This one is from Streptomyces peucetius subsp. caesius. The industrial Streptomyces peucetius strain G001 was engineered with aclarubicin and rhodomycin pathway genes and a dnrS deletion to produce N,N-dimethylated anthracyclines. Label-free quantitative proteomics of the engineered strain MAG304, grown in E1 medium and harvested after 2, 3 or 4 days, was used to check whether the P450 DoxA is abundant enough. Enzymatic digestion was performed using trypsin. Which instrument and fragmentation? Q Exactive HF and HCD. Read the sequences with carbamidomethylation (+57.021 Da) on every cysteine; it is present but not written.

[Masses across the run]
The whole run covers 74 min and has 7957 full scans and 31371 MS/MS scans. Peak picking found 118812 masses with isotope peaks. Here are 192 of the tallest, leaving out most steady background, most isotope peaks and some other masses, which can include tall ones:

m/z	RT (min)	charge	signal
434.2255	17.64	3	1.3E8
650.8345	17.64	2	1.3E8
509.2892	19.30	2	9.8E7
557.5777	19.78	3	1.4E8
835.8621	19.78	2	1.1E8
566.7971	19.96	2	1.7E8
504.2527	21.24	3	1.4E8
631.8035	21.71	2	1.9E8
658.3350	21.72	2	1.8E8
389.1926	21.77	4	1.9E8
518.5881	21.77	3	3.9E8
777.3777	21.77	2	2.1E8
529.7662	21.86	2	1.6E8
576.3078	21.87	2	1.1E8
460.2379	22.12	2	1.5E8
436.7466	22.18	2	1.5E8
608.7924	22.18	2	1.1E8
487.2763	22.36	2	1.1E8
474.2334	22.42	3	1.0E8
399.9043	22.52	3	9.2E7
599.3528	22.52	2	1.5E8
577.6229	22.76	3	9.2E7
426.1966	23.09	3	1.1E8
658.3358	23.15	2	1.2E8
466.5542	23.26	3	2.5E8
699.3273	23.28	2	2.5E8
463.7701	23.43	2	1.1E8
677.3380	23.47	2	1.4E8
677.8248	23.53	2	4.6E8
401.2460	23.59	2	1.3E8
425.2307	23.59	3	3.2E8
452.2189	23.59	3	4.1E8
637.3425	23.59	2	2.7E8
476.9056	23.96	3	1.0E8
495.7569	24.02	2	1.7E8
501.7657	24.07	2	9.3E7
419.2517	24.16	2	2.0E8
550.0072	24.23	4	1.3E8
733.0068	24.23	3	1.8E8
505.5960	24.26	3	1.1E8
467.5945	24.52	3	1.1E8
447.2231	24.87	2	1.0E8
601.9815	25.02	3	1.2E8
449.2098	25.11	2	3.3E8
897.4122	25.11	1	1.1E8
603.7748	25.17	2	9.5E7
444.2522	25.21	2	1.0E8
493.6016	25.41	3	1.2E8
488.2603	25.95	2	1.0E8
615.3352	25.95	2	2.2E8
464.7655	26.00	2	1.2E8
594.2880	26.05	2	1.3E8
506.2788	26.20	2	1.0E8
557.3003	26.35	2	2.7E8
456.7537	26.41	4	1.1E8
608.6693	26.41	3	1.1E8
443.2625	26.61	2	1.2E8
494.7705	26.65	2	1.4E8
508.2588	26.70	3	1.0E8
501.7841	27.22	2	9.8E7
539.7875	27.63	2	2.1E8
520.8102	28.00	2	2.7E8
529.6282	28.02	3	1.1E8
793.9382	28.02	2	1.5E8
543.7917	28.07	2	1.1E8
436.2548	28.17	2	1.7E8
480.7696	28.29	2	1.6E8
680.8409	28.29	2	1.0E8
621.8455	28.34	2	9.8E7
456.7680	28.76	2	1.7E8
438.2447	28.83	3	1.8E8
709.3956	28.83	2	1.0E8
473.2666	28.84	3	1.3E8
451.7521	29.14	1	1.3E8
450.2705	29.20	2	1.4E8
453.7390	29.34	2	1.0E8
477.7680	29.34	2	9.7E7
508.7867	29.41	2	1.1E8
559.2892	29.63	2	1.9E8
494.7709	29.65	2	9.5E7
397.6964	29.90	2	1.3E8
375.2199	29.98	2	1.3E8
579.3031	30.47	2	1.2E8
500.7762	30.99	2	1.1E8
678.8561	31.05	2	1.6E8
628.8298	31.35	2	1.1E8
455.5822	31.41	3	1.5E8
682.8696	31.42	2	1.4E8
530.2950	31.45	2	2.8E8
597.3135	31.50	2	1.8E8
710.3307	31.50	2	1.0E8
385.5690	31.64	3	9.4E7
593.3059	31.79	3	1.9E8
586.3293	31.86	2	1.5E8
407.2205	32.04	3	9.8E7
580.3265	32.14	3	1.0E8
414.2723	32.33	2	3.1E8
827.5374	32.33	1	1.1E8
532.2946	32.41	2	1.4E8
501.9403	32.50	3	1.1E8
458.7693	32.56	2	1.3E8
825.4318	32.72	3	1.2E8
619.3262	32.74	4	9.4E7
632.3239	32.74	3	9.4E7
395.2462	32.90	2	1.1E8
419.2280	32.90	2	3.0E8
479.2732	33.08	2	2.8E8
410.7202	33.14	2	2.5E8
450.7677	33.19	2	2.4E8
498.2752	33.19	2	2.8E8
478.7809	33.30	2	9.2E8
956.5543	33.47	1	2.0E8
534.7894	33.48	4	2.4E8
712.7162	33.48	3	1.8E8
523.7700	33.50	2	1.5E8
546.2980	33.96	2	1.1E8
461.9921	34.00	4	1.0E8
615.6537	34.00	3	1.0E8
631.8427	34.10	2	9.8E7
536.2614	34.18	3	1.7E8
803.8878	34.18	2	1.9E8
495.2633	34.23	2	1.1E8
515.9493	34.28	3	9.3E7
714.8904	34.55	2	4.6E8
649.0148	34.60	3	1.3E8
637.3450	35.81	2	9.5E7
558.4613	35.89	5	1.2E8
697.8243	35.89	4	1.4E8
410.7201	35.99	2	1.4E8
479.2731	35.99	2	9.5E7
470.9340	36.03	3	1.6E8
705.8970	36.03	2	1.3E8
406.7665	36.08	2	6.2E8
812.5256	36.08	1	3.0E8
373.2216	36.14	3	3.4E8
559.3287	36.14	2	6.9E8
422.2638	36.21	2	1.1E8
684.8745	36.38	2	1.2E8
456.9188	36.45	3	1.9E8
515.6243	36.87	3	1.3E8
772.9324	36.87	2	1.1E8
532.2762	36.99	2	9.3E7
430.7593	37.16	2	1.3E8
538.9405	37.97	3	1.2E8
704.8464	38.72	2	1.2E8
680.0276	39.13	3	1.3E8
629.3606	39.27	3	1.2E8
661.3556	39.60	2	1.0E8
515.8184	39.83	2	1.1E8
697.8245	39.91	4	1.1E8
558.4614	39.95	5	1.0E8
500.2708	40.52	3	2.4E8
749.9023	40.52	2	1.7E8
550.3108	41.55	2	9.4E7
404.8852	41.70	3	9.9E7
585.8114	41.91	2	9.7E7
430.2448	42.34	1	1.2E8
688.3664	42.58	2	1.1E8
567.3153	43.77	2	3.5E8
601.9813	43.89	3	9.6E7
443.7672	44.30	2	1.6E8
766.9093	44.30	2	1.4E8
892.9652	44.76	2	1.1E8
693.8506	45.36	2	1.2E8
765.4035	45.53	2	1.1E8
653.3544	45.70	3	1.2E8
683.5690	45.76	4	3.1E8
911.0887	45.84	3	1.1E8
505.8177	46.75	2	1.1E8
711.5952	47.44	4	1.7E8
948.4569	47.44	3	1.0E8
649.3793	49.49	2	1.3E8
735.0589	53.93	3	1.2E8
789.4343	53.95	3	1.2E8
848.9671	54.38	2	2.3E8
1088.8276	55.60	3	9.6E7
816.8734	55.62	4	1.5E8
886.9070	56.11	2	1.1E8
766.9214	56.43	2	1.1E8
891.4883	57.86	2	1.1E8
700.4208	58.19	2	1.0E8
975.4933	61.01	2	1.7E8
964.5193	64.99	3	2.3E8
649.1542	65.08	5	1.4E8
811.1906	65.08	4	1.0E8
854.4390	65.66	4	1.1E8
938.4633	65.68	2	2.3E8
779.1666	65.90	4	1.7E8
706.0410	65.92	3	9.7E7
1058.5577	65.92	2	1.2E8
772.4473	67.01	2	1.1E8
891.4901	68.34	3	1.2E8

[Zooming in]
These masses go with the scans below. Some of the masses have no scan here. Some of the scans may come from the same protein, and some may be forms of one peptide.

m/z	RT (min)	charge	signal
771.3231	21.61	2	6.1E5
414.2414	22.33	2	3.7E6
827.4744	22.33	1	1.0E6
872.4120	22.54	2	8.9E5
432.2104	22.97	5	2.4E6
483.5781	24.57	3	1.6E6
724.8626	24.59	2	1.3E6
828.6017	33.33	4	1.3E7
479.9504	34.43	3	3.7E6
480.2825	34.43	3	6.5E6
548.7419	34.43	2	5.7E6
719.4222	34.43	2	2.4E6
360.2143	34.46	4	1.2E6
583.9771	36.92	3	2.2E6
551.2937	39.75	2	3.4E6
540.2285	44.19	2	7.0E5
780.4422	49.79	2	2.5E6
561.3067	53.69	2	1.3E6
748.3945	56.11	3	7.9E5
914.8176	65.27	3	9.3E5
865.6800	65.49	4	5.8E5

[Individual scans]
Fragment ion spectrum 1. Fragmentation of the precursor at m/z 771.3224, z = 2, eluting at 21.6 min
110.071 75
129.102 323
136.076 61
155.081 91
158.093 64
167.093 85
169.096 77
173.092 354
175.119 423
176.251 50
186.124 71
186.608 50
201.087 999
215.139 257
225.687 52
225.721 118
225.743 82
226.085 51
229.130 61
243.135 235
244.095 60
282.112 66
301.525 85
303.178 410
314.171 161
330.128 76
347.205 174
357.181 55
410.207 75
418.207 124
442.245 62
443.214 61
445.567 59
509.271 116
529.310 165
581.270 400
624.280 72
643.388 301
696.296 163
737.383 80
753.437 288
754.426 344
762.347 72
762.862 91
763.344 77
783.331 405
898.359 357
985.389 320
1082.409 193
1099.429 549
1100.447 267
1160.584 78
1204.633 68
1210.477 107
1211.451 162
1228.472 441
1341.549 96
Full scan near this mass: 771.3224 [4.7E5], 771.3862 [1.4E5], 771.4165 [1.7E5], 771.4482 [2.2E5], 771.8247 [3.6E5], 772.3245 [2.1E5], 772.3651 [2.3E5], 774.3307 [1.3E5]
Identified fragments: no assignments
Peptide call: no confident match

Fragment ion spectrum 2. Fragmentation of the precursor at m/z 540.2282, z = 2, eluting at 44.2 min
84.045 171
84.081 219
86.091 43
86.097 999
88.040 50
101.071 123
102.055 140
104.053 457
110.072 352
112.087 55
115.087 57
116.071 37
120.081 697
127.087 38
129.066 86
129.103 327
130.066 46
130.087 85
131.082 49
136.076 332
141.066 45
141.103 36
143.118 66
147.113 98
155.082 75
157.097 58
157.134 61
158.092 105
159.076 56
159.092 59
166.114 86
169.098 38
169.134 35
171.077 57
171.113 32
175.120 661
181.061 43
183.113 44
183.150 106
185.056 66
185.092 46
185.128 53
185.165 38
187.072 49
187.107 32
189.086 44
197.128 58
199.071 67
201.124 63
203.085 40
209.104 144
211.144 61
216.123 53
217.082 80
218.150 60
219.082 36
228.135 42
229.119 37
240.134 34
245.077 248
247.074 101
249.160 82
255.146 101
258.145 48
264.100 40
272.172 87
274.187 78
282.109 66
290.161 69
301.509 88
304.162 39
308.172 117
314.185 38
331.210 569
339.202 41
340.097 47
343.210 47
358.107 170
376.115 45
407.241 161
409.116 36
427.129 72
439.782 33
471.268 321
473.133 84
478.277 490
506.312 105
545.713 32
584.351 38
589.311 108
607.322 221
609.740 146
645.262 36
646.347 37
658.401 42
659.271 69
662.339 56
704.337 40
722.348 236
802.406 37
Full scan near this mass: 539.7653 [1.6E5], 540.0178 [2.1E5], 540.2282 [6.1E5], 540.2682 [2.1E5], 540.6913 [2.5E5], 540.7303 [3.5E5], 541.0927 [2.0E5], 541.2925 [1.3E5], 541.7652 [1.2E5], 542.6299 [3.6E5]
Identified fragments:
Imm-F 120.081
y1 175.120
y3 331.210
y4 478.277
Imm-M 104.053
y6 722.348
y5 607.322
a1 84.045
b3 358.107
Imm-E 102.055
Imm-Q 101.071
y5-H2O 589.311
y1-NH3 158.092
b4 473.133
y2 274.187
a2 199.071
Imm-R-NH3 112.087
Imm-D 88.040
b3-H2O 340.097
internal MDE 376.115
y6-H2O 704.337
y5 2+ 304.162
y3-NH3 314.185
Peptide call: [-17.0265]-QDMDEFGVR
Assignment confidence: confident, 99%

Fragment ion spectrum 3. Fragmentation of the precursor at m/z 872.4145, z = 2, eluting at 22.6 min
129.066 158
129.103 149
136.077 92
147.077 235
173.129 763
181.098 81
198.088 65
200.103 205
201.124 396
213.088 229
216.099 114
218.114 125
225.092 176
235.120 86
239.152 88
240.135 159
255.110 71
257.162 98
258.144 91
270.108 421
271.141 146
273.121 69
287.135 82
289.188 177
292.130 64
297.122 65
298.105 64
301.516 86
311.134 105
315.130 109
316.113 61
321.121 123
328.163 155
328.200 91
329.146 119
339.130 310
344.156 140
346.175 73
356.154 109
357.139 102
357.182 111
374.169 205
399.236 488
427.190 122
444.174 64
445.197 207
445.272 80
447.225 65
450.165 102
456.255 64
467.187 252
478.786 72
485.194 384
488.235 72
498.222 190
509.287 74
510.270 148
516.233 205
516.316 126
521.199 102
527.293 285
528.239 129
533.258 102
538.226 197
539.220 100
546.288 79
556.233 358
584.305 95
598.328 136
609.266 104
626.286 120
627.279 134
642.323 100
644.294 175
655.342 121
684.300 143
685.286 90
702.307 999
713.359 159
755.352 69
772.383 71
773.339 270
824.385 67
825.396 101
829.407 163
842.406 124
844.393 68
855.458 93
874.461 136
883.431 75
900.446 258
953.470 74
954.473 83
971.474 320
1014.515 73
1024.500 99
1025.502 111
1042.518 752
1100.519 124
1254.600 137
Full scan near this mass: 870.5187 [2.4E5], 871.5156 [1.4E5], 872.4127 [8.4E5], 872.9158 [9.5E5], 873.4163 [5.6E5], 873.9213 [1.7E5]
Identified fragments:
y8 702.307
a2 173.129
b11 1042.518
internal PDG 270.108
b2 201.124
b10 971.474
y9 773.339
b9 900.446
y2 147.077
internal PD 213.088
b4 445.197
b5 516.233
y3-H2O 200.103
b5-H2O 498.222
b6 644.294
b8 829.407
internal AAP 240.135
y2-H2O 129.066
y4-H2O 328.163
internal GAAA 271.141
y8-H2O 684.300
internal GSQA 344.156
b13 1254.600
y3 218.114
y13 1100.519
b4-H2O 427.190
b6-H2O 626.286
y4-NH3 329.146
internal SQ 216.099
b11-NH3 1025.502
internal DAQ 315.130
internal PDGS 357.139
b11-H2O 1024.500
internal QK 257.162
internal AQK 328.200
y8-NH3 685.286
b10-H2O 13C 954.473
internal SQA 287.135
b9-NH3 883.431
b10-H2O 953.470
y4 346.175
a5 488.235
b7 772.383
internal GSQ-H2O 255.110
b7-NH3 755.352
internal GSQ 273.121
y10 844.393
internal SQ-H2O 198.088
internal EDA-H2O 298.105
internal EDAQ 444.174
internal EDA 316.113
Peptide call: SIEDAQKGAAAPDGSQAGA
Assignment confidence: confident, 99%

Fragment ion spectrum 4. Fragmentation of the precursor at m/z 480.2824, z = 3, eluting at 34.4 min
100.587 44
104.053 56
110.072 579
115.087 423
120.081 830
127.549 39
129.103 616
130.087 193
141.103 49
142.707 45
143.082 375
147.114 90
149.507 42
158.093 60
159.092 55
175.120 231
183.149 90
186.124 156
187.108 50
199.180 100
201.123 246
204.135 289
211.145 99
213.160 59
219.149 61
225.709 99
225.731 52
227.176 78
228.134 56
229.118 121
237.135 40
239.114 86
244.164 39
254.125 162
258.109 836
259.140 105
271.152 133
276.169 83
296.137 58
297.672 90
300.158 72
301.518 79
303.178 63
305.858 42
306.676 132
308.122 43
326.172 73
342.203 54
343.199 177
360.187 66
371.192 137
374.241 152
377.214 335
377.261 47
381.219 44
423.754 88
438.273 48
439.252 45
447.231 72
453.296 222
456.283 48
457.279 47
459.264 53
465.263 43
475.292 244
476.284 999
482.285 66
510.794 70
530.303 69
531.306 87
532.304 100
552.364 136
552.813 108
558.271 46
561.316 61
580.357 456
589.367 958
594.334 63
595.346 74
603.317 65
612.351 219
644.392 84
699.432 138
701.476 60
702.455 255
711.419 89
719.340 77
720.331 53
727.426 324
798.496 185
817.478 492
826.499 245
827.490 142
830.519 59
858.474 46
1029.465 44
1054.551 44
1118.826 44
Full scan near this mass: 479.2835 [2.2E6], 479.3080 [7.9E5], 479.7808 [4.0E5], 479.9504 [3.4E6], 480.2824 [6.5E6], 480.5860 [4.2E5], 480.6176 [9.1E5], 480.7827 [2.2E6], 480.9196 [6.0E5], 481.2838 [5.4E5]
Identified fragments:
Imm-F 120.081
y1-H2O 129.103
Imm-H 110.072
b5 580.357
b6 727.426
y2 204.135
b7 826.499
y5 475.292
y6 612.351
y1-NH3 130.087
a7 798.496
b2-NH3 254.125
y2-H2O 186.124
y4 374.241
a6 699.432
a5 552.364
b2 271.152
y6 2+ 306.676
y6-H2O 2+ 297.672
y1 147.114
y7 711.419
b8 2+ 482.285
y6-H2O 594.334
b10 2+ 561.316
internal HTG 296.137
internal GIG 228.134
y2-NH3 187.108
y5-H2O 457.279
y8 858.474
Peptide call: NRPLVFVHTGIGK isolated at M+1
Assignment confidence: probable, 90%
From: Cob(I)yrinic acid a,c-diamide adenosyltransferase (cobO, A0ABY6I384)

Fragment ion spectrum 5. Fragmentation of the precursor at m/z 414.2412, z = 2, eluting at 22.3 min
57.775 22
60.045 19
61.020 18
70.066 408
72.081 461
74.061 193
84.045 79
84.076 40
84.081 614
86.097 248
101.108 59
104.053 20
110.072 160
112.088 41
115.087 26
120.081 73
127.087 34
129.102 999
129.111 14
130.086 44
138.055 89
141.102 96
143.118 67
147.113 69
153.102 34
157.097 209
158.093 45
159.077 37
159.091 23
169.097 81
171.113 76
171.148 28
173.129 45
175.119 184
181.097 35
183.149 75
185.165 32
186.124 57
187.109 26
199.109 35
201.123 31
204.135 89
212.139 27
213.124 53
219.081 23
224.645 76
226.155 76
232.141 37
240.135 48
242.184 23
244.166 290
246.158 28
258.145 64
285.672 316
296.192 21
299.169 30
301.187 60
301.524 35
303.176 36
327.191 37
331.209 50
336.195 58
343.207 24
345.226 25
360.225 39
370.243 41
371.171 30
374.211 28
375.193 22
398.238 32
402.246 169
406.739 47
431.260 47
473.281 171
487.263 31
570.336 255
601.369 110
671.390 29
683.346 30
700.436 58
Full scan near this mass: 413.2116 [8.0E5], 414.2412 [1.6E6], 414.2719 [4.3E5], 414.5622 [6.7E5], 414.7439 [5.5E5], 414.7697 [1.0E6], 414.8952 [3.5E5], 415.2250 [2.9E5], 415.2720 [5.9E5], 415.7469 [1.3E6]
Identified fragments:
a2 129.102
Imm-V 72.081
Imm-P 70.066
y6 2+ 285.672
y6 570.336
b2 157.097
Imm-T 74.061
y1 175.119
y5 473.281
y4 402.246
internal PA-CO 141.102
internal PA 169.097
internal AV 171.113
internal AV-CO 143.118
b3 258.145
y7 2+ 336.195
y3 331.209
b3-H2O 240.135
internal VT-CO 173.129
y1-NH3 158.093
Imm-R-NH3 112.088
y7-H2O 2+ 327.191
y2 232.141
internal TP-H2O 181.097
internal TP 199.109
internal VT 201.123
y7 671.390
Peptide call: GVTPAAVGR
Assignment confidence: confident, 99%
Probably mixed in: KVGIAGVGK [z=2] - y1 147.113, y2 204.135, y4 360.225, y5 431.260, y7 601.369, y8 700.436

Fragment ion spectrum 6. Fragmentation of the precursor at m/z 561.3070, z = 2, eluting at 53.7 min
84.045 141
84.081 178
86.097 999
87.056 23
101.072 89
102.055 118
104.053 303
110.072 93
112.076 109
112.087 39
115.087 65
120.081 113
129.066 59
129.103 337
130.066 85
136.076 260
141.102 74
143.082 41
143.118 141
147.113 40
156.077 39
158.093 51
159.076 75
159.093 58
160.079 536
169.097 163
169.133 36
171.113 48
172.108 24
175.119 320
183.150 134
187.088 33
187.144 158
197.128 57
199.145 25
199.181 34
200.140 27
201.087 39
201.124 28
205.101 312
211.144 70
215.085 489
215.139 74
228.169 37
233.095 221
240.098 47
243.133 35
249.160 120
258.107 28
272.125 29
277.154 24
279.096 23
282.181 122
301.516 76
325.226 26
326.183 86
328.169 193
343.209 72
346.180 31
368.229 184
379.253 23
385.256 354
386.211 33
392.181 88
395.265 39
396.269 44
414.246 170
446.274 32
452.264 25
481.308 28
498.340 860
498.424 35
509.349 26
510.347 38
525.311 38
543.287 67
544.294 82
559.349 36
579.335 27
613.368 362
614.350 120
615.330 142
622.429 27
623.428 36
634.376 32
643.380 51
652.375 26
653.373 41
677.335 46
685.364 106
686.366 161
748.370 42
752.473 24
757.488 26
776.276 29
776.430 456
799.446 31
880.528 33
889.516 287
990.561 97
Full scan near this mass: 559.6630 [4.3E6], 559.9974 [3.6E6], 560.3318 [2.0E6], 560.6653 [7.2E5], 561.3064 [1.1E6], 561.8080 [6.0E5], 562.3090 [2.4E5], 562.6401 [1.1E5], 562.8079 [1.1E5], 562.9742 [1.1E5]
Identified fragments:
Imm-L/I 86.097
y4 498.340
b2-H2O 215.085
y6 776.430
y5 613.368
y3 385.256
y1 175.119
a2 205.101
Imm-M 104.053
y7 889.516
Imm-Y 136.076
b2 233.095
b3-H2O 328.169
y3-NH3 368.229
internal TL-CO 187.144
internal IP-CO 183.150
internal LY-CO 249.160
y8 990.561
internal LYD 392.181
internal TL 215.139
internal IP 211.144
internal TL-H2O 197.128
y1-NH3 158.093
Imm-R-NH3 112.087
b3 346.180
internal LY 277.154
internal YD 279.096
Peptide call: MTLYDIPLR
Assignment confidence: confident, 99%

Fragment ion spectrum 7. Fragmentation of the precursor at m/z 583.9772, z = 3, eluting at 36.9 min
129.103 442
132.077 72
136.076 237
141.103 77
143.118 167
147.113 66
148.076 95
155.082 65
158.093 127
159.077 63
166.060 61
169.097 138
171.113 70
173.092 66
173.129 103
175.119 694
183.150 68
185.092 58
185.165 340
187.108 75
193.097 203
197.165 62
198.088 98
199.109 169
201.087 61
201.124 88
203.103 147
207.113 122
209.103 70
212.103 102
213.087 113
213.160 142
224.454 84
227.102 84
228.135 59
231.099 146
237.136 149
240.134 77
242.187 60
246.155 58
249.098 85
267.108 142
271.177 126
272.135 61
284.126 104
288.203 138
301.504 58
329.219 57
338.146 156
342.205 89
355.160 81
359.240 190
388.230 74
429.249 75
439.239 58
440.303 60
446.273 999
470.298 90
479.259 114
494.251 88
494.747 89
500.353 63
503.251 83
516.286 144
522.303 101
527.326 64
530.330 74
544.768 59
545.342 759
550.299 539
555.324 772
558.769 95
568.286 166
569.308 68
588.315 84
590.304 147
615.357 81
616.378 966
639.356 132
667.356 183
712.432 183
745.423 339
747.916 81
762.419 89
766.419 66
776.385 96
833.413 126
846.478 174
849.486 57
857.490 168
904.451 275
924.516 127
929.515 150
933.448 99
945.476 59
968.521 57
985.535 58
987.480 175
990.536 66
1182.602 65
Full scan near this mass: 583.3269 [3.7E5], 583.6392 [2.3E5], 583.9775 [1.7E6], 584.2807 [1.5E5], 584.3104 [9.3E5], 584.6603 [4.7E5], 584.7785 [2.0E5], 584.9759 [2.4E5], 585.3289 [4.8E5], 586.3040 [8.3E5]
Identified fragments:
y4 446.273
y6 616.378
y5 545.342
y1 175.119
b5 550.299
a2 185.165
y7 745.423
b9 904.451
y3 359.240
b10-H2O 987.480
y8 846.478
internal PE-CO 199.109
internal AV-CO 143.118
internal EHA 338.146
internal TE-CO 203.103
internal TE 231.099
internal EH 267.108
b2 213.160
y2 288.203
internal AP 169.097
y1-NH3 158.093
b8 833.413
y2-NH3 271.177
b4 479.259
internal TE-H2O 213.087
internal PEG 284.126
a5 522.303
b7 776.385
b11-H2O 2+ 558.769
b3 342.205
b10-H2O 2+ 494.251
internal EH-H2O 249.098
internal PE 227.102
b10 2+ 503.251
internal APEG 355.160
b4 2+ 240.134
internal AP-CO 141.103
internal VS 187.108
y4-NH3 429.249
internal HA 209.103
internal AV 171.113
internal AT 173.092
y12-H2O 1182.602
internal AT-H2O 155.082
y5-H2O 527.326
internal SA 159.077
internal EA 201.087
Peptide call: VIEHAPEGATEAVSALR
Assignment confidence: confident, 99%

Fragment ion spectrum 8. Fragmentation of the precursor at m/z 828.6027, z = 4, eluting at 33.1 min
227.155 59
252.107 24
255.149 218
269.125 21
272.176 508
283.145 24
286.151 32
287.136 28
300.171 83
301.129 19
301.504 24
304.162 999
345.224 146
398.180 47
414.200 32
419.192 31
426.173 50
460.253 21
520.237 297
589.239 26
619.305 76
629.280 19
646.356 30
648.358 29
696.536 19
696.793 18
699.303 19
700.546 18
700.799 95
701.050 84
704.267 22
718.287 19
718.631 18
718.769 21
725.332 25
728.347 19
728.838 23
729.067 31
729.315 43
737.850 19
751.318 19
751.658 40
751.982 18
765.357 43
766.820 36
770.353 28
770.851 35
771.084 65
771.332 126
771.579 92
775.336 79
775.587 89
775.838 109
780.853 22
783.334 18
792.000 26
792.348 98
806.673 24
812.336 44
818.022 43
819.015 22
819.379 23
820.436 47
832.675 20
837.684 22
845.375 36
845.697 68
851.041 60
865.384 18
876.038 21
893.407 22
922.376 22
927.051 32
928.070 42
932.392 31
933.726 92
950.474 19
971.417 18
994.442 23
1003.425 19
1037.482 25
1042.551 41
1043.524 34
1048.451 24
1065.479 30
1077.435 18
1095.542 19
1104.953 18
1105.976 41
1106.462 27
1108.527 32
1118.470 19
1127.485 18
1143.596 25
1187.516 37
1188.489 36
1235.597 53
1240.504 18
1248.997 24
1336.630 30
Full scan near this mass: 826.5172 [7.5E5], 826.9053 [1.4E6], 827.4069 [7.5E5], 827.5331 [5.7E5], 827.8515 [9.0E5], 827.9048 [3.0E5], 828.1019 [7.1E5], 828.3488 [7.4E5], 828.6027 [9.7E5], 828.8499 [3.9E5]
Identified fragments: no assignments
Peptide call: not identified

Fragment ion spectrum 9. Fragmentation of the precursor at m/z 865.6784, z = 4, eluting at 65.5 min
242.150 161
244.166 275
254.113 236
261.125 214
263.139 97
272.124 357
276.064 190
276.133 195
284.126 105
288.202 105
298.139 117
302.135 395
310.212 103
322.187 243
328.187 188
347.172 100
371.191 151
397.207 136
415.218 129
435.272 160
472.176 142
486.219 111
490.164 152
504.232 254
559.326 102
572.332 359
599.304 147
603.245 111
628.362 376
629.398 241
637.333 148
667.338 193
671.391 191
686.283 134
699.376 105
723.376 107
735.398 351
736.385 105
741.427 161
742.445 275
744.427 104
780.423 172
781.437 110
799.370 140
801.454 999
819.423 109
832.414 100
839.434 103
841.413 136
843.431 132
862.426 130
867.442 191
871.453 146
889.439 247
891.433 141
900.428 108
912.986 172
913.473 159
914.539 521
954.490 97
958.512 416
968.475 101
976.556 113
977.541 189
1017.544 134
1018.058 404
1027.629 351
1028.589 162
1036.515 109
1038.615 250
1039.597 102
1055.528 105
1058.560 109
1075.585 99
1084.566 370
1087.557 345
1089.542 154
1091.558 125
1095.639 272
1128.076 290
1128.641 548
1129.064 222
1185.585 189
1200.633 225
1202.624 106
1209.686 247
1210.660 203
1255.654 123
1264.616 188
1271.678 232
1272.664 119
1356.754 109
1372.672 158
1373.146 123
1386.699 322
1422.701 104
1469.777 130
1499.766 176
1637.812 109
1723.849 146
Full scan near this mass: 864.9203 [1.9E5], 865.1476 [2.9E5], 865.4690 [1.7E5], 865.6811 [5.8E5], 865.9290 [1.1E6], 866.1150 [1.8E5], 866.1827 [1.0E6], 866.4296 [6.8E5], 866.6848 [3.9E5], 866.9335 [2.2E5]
Identified fragments:
y8 958.512
internal SVD 302.135
y19 2+ 1084.566
y4 572.332
b3-H2O 272.124
y9 1087.557
y12 1386.699
y20 2+ 1128.076
y6 742.445
b5 504.232
y2 322.187
y11 1271.678
y10 1200.633
y5 671.391
y21 2+ 1185.585
internal VDI 328.187
y23 2+ 1264.616
y13 1499.766
y3 435.272
y25 2+ 1372.672
b4-H2O 371.191
b6-H2O 599.304
y15 1723.849
y23 3+ 843.431
y15 2+ 862.426
internal SVDI 415.218
b5-H2O 486.219
y19 3+ 723.376
internal SVD-H2O 284.126
y17 2+ 954.490
Peptide call: TTSVDIVSEGTDSPYALSHLDALESEAVHIFR
Assignment confidence: confident, 99%

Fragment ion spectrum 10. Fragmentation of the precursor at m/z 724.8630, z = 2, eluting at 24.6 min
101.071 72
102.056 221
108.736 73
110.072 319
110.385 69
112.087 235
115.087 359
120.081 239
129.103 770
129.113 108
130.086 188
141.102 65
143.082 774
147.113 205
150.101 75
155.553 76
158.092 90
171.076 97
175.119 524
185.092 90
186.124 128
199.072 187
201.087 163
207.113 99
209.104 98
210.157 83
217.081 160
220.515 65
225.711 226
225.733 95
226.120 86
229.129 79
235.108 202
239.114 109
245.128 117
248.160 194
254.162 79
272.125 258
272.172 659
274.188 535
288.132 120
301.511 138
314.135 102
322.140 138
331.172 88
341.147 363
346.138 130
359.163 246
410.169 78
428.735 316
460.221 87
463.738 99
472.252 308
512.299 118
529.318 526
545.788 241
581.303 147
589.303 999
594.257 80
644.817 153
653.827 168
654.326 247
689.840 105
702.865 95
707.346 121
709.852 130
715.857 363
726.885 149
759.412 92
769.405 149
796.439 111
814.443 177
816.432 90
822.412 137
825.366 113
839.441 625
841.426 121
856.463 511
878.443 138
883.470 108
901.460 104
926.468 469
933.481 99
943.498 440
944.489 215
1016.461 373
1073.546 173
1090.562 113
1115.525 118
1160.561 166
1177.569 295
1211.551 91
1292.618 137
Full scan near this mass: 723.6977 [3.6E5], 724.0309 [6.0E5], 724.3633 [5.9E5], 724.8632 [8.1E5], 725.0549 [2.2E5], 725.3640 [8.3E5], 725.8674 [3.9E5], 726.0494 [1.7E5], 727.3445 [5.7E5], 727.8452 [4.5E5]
Identified fragments:
y10 2+ 589.303
b2 143.082
y2 272.172
y7-NH3 839.441
y4 529.318
y1 175.119
y7 856.463
y8-NH3 926.468
y8 943.498
prec-H2O 2+ 715.857
b4-H2O 341.147
a2 115.087
y7 2+ 428.735
y8 2+ 472.252
b3 272.125
y11 2+ 13C 654.326
y9 2+ 545.788
Imm-F 120.081
Imm-R-NH3 112.087
Imm-E 102.056
internal SF 235.108
internal ES-H2O 199.072
y9-NH3 1073.546
y11 2+ 653.827
y10-NH3 1160.561
internal AE 201.087
internal ES 217.081
y11-H2O 2+ 644.817
internal SFS 322.140
y4-NH3 512.299
y9 1090.562
Imm-R 129.113
y8-NH3 2+ 463.738
internal SF-CO 207.113
y6 759.412
internal SP 185.092
y1-NH3 158.092
y2-H2O 254.162
Peptide call: AAESFSPTETRPR
Assignment confidence: confident, 99%

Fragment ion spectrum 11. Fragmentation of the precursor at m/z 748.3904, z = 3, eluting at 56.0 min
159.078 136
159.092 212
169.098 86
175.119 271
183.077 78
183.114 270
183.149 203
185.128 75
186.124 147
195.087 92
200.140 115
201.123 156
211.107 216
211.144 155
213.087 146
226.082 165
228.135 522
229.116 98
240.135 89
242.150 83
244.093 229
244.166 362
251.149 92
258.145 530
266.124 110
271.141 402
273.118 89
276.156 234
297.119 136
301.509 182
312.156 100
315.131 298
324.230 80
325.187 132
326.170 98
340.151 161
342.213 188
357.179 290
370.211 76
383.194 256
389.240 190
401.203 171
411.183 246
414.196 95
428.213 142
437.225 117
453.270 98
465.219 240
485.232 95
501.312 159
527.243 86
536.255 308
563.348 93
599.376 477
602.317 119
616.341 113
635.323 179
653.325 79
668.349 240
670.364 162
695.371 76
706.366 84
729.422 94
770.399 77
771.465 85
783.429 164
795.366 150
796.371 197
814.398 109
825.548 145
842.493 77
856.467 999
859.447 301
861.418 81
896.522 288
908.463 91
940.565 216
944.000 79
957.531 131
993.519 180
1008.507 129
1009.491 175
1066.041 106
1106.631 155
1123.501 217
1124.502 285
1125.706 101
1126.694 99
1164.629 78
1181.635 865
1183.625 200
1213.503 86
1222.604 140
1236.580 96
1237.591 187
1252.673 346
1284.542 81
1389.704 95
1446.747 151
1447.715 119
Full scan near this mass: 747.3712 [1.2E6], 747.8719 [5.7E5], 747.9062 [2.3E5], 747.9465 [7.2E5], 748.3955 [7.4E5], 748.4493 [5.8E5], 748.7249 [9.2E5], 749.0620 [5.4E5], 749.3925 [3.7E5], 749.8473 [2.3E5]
Identified fragments:
y7 856.467
y10 1181.635
b2 228.135
internal AAQ 271.141
y11 1252.673
internal NEA 315.131
b3 357.179
y4-H2O 383.194
b4-NH3 411.183
internal PIDWR 668.349
b2-NH3 211.107
Imm-W 159.092
y4 401.203
b3-NH3 340.151
y13 1446.747
b4 428.213
internal NEA-H2O 297.119
y19 2+ 1008.507
a2 200.140
internal GHA 266.124
internal PID 326.170
internal NEAV 414.196
y12 1389.704
y17 2+ 908.463
internal AVA 242.150
y18 2+ 944.000
internal VAAQ 370.211
y12 2+ 695.371
Peptide call: INEAVAAQGHAPIDWRIPDIG
Assignment confidence: probable, 90%

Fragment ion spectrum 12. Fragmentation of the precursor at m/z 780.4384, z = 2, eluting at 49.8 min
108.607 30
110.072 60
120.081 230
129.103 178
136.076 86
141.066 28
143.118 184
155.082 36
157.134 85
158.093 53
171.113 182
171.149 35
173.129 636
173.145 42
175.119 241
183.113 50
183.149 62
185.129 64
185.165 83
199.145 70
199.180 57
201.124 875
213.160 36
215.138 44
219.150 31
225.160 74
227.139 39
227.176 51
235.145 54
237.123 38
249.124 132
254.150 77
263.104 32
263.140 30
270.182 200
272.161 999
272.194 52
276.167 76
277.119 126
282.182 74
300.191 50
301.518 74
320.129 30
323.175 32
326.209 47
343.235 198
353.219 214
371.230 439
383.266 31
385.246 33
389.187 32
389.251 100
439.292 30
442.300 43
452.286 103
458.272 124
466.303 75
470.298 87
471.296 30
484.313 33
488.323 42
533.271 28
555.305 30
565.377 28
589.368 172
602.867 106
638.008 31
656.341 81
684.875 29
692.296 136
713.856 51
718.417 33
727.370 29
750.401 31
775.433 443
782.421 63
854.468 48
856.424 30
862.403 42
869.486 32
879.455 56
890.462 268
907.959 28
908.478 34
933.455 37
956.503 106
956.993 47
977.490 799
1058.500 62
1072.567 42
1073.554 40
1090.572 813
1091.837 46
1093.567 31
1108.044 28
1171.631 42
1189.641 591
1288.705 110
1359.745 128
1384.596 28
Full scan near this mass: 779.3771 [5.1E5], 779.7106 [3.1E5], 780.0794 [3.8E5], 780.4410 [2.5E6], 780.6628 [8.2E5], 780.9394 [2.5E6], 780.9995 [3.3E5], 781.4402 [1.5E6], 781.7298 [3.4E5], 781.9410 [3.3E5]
Identified fragments:
b3 272.161
b2 201.124
y10 1090.572
y9 977.490
a2 173.129
y11 1189.641
y7 775.433
b4 371.230
y8 890.462
y1 175.119
b4-H2O 353.219
internal VAV 270.182
a4 343.235
internal VA-CO 143.118
internal VA 171.113
y5 589.368
y13 1359.745
y12 1288.705
b5-H2O 452.286
y3 389.251
b5 470.298
internal VL-CO 185.165
b3-H2O 254.150
y2 276.167
internal VLS-H2O 282.182
internal VV 199.145
y1-NH3 158.093
internal VLS 300.191
b2-H2O 183.113
internal LT 215.138
a5 442.300
b11 1072.567
y4 488.323
b12 1171.631
y10-NH3 1073.554
internal VL 213.160
internal VV-CO 171.149
y6 718.417
internal AVVL 383.266
y4-NH3 471.296
b6-H2O 565.377
Peptide call: TVAVVLSDGETVLTR
Assignment confidence: confident, 99%

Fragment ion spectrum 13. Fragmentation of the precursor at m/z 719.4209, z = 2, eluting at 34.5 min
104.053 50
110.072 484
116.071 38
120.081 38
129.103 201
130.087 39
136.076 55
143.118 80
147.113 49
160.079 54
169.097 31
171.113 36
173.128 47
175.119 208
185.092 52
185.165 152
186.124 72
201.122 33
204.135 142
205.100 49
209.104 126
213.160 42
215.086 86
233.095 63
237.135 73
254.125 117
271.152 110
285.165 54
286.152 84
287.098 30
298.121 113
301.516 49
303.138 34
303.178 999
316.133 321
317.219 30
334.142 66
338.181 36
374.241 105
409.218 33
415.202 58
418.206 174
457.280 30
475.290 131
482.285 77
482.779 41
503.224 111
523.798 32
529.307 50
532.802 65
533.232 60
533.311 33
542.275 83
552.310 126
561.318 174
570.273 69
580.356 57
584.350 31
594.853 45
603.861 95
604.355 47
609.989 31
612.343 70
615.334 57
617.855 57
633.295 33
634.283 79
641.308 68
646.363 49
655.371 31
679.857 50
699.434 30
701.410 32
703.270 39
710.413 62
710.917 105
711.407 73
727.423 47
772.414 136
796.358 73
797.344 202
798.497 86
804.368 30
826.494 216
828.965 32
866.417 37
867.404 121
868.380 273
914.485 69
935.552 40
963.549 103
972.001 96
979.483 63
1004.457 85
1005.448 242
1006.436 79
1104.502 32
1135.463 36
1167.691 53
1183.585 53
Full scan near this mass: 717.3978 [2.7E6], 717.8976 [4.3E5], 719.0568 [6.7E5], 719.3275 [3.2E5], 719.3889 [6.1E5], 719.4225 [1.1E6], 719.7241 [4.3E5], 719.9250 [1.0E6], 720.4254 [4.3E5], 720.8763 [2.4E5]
Identified fragments:
Imm-H 110.072
b7 826.494
y1-H2O 129.103
b10 2+ 561.318
y2 204.135
y5 475.290
b10-H2O 2+ 552.310
b2-NH3 254.125
b2 271.152
prec-NH3 2+ 710.917
y4 374.241
b8 963.549
a7 798.497
b8 2+ 482.285
y7 711.407
y2-H2O 186.124
y6 612.343
b9 2+ 532.802
prec-H2O 2+ 710.413
b11 2+ 617.855
b5 580.356
y11 1167.691
b12 2+ 646.363
y1 147.113
b6 727.423
y1-NH3 130.087
Imm-F 120.081
internal VHT 338.181
internal HTGI 409.218
b9-H2O 2+ 523.798
y11 2+ 584.350
y5-H2O 457.280
y3 317.219
a6 699.434
Peptide call: NRPLVFVHTGIGK
Assignment confidence: confident, 99%
From: Cob(I)yrinic acid a,c-diamide adenosyltransferase (cobO, A0ABY6I384)

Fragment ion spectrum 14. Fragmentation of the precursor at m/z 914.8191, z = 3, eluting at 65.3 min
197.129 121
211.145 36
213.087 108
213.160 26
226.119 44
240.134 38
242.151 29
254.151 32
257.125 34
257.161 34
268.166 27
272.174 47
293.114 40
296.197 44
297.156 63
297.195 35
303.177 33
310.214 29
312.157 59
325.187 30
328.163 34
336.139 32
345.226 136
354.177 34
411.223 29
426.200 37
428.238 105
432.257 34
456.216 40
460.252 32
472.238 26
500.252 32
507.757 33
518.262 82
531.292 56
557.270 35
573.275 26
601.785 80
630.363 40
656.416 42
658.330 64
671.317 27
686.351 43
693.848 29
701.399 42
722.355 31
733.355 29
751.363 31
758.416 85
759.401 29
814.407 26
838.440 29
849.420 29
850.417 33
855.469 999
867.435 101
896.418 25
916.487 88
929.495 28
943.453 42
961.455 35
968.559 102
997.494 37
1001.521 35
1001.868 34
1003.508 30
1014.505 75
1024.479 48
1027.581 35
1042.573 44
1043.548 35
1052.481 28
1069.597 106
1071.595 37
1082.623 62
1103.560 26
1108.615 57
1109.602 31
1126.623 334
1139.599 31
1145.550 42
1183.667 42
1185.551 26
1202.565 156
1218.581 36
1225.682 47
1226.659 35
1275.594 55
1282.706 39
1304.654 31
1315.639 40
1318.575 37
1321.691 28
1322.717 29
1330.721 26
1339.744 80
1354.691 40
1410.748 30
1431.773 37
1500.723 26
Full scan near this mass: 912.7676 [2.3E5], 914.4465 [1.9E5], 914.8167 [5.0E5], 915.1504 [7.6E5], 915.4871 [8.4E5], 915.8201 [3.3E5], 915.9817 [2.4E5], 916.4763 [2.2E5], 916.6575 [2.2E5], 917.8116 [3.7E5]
Identified fragments:
y9 855.469
y12 1126.623
y3 345.226
internal PV 197.129
y11 1069.597
y9 2+ 428.238
y10 968.559
b10 867.435
y8 758.416
y15 1339.744
b11 1014.505
y12-H2O 1108.615
y5 531.292
y13 1225.682
internal PGA 226.119
y7 701.399
b5 456.216
y6 630.363
y14 1282.706
b11-NH3 997.494
b13 1218.581
internal LP 211.145
b6 557.270
internal QQ 257.125
b4 328.163
y2-NH3 257.161
b10-NH3 850.417
y4 460.252
internal GPV 254.151
y12-NH3 1109.602
y16 1410.748
internal PGAV 325.187
internal GLA 242.151
b10-H2O 849.420
y15-NH3 1322.717
y9-NH3 838.440
y20-NH3 2+ 929.495
b8 671.317
internal LPG 268.166
Peptide call: AAGQQTGGPVFM[+15.9949]GLAGGVGTLPGAVADAVR isolated at M+1
Assignment confidence: probable, 90%

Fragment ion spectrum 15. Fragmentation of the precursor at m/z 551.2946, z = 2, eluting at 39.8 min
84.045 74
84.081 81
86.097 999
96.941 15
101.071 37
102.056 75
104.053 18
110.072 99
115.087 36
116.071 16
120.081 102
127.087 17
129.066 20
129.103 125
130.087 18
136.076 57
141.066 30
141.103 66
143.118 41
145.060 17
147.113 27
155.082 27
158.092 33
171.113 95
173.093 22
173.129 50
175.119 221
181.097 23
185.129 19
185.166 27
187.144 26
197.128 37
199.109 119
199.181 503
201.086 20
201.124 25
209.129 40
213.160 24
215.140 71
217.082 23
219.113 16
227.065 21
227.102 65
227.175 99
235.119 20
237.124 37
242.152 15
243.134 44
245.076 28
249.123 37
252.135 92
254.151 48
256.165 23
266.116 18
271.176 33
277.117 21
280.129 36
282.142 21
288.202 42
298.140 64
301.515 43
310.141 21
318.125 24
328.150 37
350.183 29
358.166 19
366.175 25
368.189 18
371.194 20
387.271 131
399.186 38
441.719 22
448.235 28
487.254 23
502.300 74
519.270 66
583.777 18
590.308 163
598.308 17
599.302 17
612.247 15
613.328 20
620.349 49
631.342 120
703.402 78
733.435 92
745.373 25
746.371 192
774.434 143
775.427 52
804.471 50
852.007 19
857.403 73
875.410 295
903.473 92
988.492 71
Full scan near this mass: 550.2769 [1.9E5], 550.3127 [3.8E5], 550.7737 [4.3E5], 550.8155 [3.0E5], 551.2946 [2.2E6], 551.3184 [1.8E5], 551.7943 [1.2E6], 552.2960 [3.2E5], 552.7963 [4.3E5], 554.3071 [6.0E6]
Identified fragments:
Imm-L/I 86.097
a2 199.181
y7 875.410
y1 175.119
y6 746.371
y3 387.271
y5 631.342
b2 227.175
Imm-E 102.056
Imm-E-H2O 84.045
y4 502.300
y7-H2O 857.403
y8 988.492
internal LE-CO 215.140
internal LE 243.134
y2 288.202
y1-NH3 158.092
y2-NH3 271.176
internal ED 245.076
internal VL-CO 185.166
internal VL 213.160
internal ED-CO 217.082
internal ED-H2O 227.065
y5-H2O 613.328
Peptide call: LLEDEDVLR
Assignment confidence: probable, 90%

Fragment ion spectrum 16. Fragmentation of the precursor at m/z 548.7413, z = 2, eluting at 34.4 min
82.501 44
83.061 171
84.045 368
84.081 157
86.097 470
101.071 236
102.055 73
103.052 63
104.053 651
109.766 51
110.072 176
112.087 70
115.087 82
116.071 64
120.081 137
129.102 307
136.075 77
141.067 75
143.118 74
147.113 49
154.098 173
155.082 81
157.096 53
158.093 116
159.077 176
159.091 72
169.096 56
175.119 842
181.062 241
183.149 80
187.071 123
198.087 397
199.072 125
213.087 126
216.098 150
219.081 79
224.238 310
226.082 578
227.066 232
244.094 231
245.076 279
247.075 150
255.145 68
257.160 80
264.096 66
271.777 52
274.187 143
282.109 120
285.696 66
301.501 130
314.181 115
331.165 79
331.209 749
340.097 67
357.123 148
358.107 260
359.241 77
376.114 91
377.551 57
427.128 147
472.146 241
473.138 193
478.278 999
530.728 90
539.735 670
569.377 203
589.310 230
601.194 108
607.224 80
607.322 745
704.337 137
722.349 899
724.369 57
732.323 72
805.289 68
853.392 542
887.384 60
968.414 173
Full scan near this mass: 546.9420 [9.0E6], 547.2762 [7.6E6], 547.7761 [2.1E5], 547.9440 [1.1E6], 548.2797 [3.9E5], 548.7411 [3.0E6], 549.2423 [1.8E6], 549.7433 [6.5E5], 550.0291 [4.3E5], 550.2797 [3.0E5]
Relative to scan 2, this peptide measures about 17.03 Da heavier. Shared peaks include that scan's y1, y2, y3, y4, y5 and y6.
Identified fragments:
y4 478.278
y6 722.349
y1 175.119
y3 331.209
y5 607.322
prec-H2O 2+ 539.735
Imm-M 104.053
b2-H2O 226.082
y7 853.392
Imm-E-H2O 84.045
internal GV-CO 129.102
internal DE 245.076
b3-NH3 358.107
b4-H2O 472.146
a1 101.071
b2-NH3 227.066
b2 244.094
y5-H2O 589.310
b4-NH3 473.138
y8 968.414
internal DM 247.075
a2 216.098
b3-H2O 357.123
y2 274.187
Imm-F 120.081
y6-H2O 704.337
y1-NH3 158.093
y3-NH3 314.181
b5-H2O 601.194
y2-NH3 257.160
internal DM-CO 219.081
Imm-E 102.055
Imm-R-NH3 112.087
b7-H2O 805.289
internal GV 157.096
Peptide call: QDMDEFGVR
Assignment confidence: confident, 99%

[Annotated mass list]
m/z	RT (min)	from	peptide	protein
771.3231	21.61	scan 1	unlabelled	-
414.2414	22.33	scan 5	GVTPAAVGR	-
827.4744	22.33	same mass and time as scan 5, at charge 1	GVTPAAVGR	-
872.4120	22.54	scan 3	SIEDAQKGAAAPDGSQAGA	-
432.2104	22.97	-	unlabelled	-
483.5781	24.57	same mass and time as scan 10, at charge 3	AAESFSPTETRPR	-
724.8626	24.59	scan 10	AAESFSPTETRPR	-
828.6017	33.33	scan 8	unlabelled	-
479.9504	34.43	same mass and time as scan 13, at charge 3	NRPLVFVHTGIGK	cobO
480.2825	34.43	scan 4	NRPLVFVHTGIGK isolated at M+1	cobO
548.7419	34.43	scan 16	QDMDEFGVR	-
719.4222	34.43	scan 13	NRPLVFVHTGIGK	cobO
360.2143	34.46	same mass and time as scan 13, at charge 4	NRPLVFVHTGIGK	cobO
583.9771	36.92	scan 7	VIEHAPEGATEAVSALR	-
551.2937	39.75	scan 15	LLEDEDVLR	-
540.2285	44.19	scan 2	[-17.0265]-QDMDEFGVR	-
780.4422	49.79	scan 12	TVAVVLSDGETVLTR	-
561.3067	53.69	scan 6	MTLYDIPLR	-
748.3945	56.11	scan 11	INEAVAAQGHAPIDWRIPDIG	-
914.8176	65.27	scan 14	AAGQQTGGPVFM[+15.9949]GLAGGVGTLPGAVADAVR isolated at M+1	-
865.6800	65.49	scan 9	TTSVDIVSEGTDSPYALSHLDALESEAVHIFR	-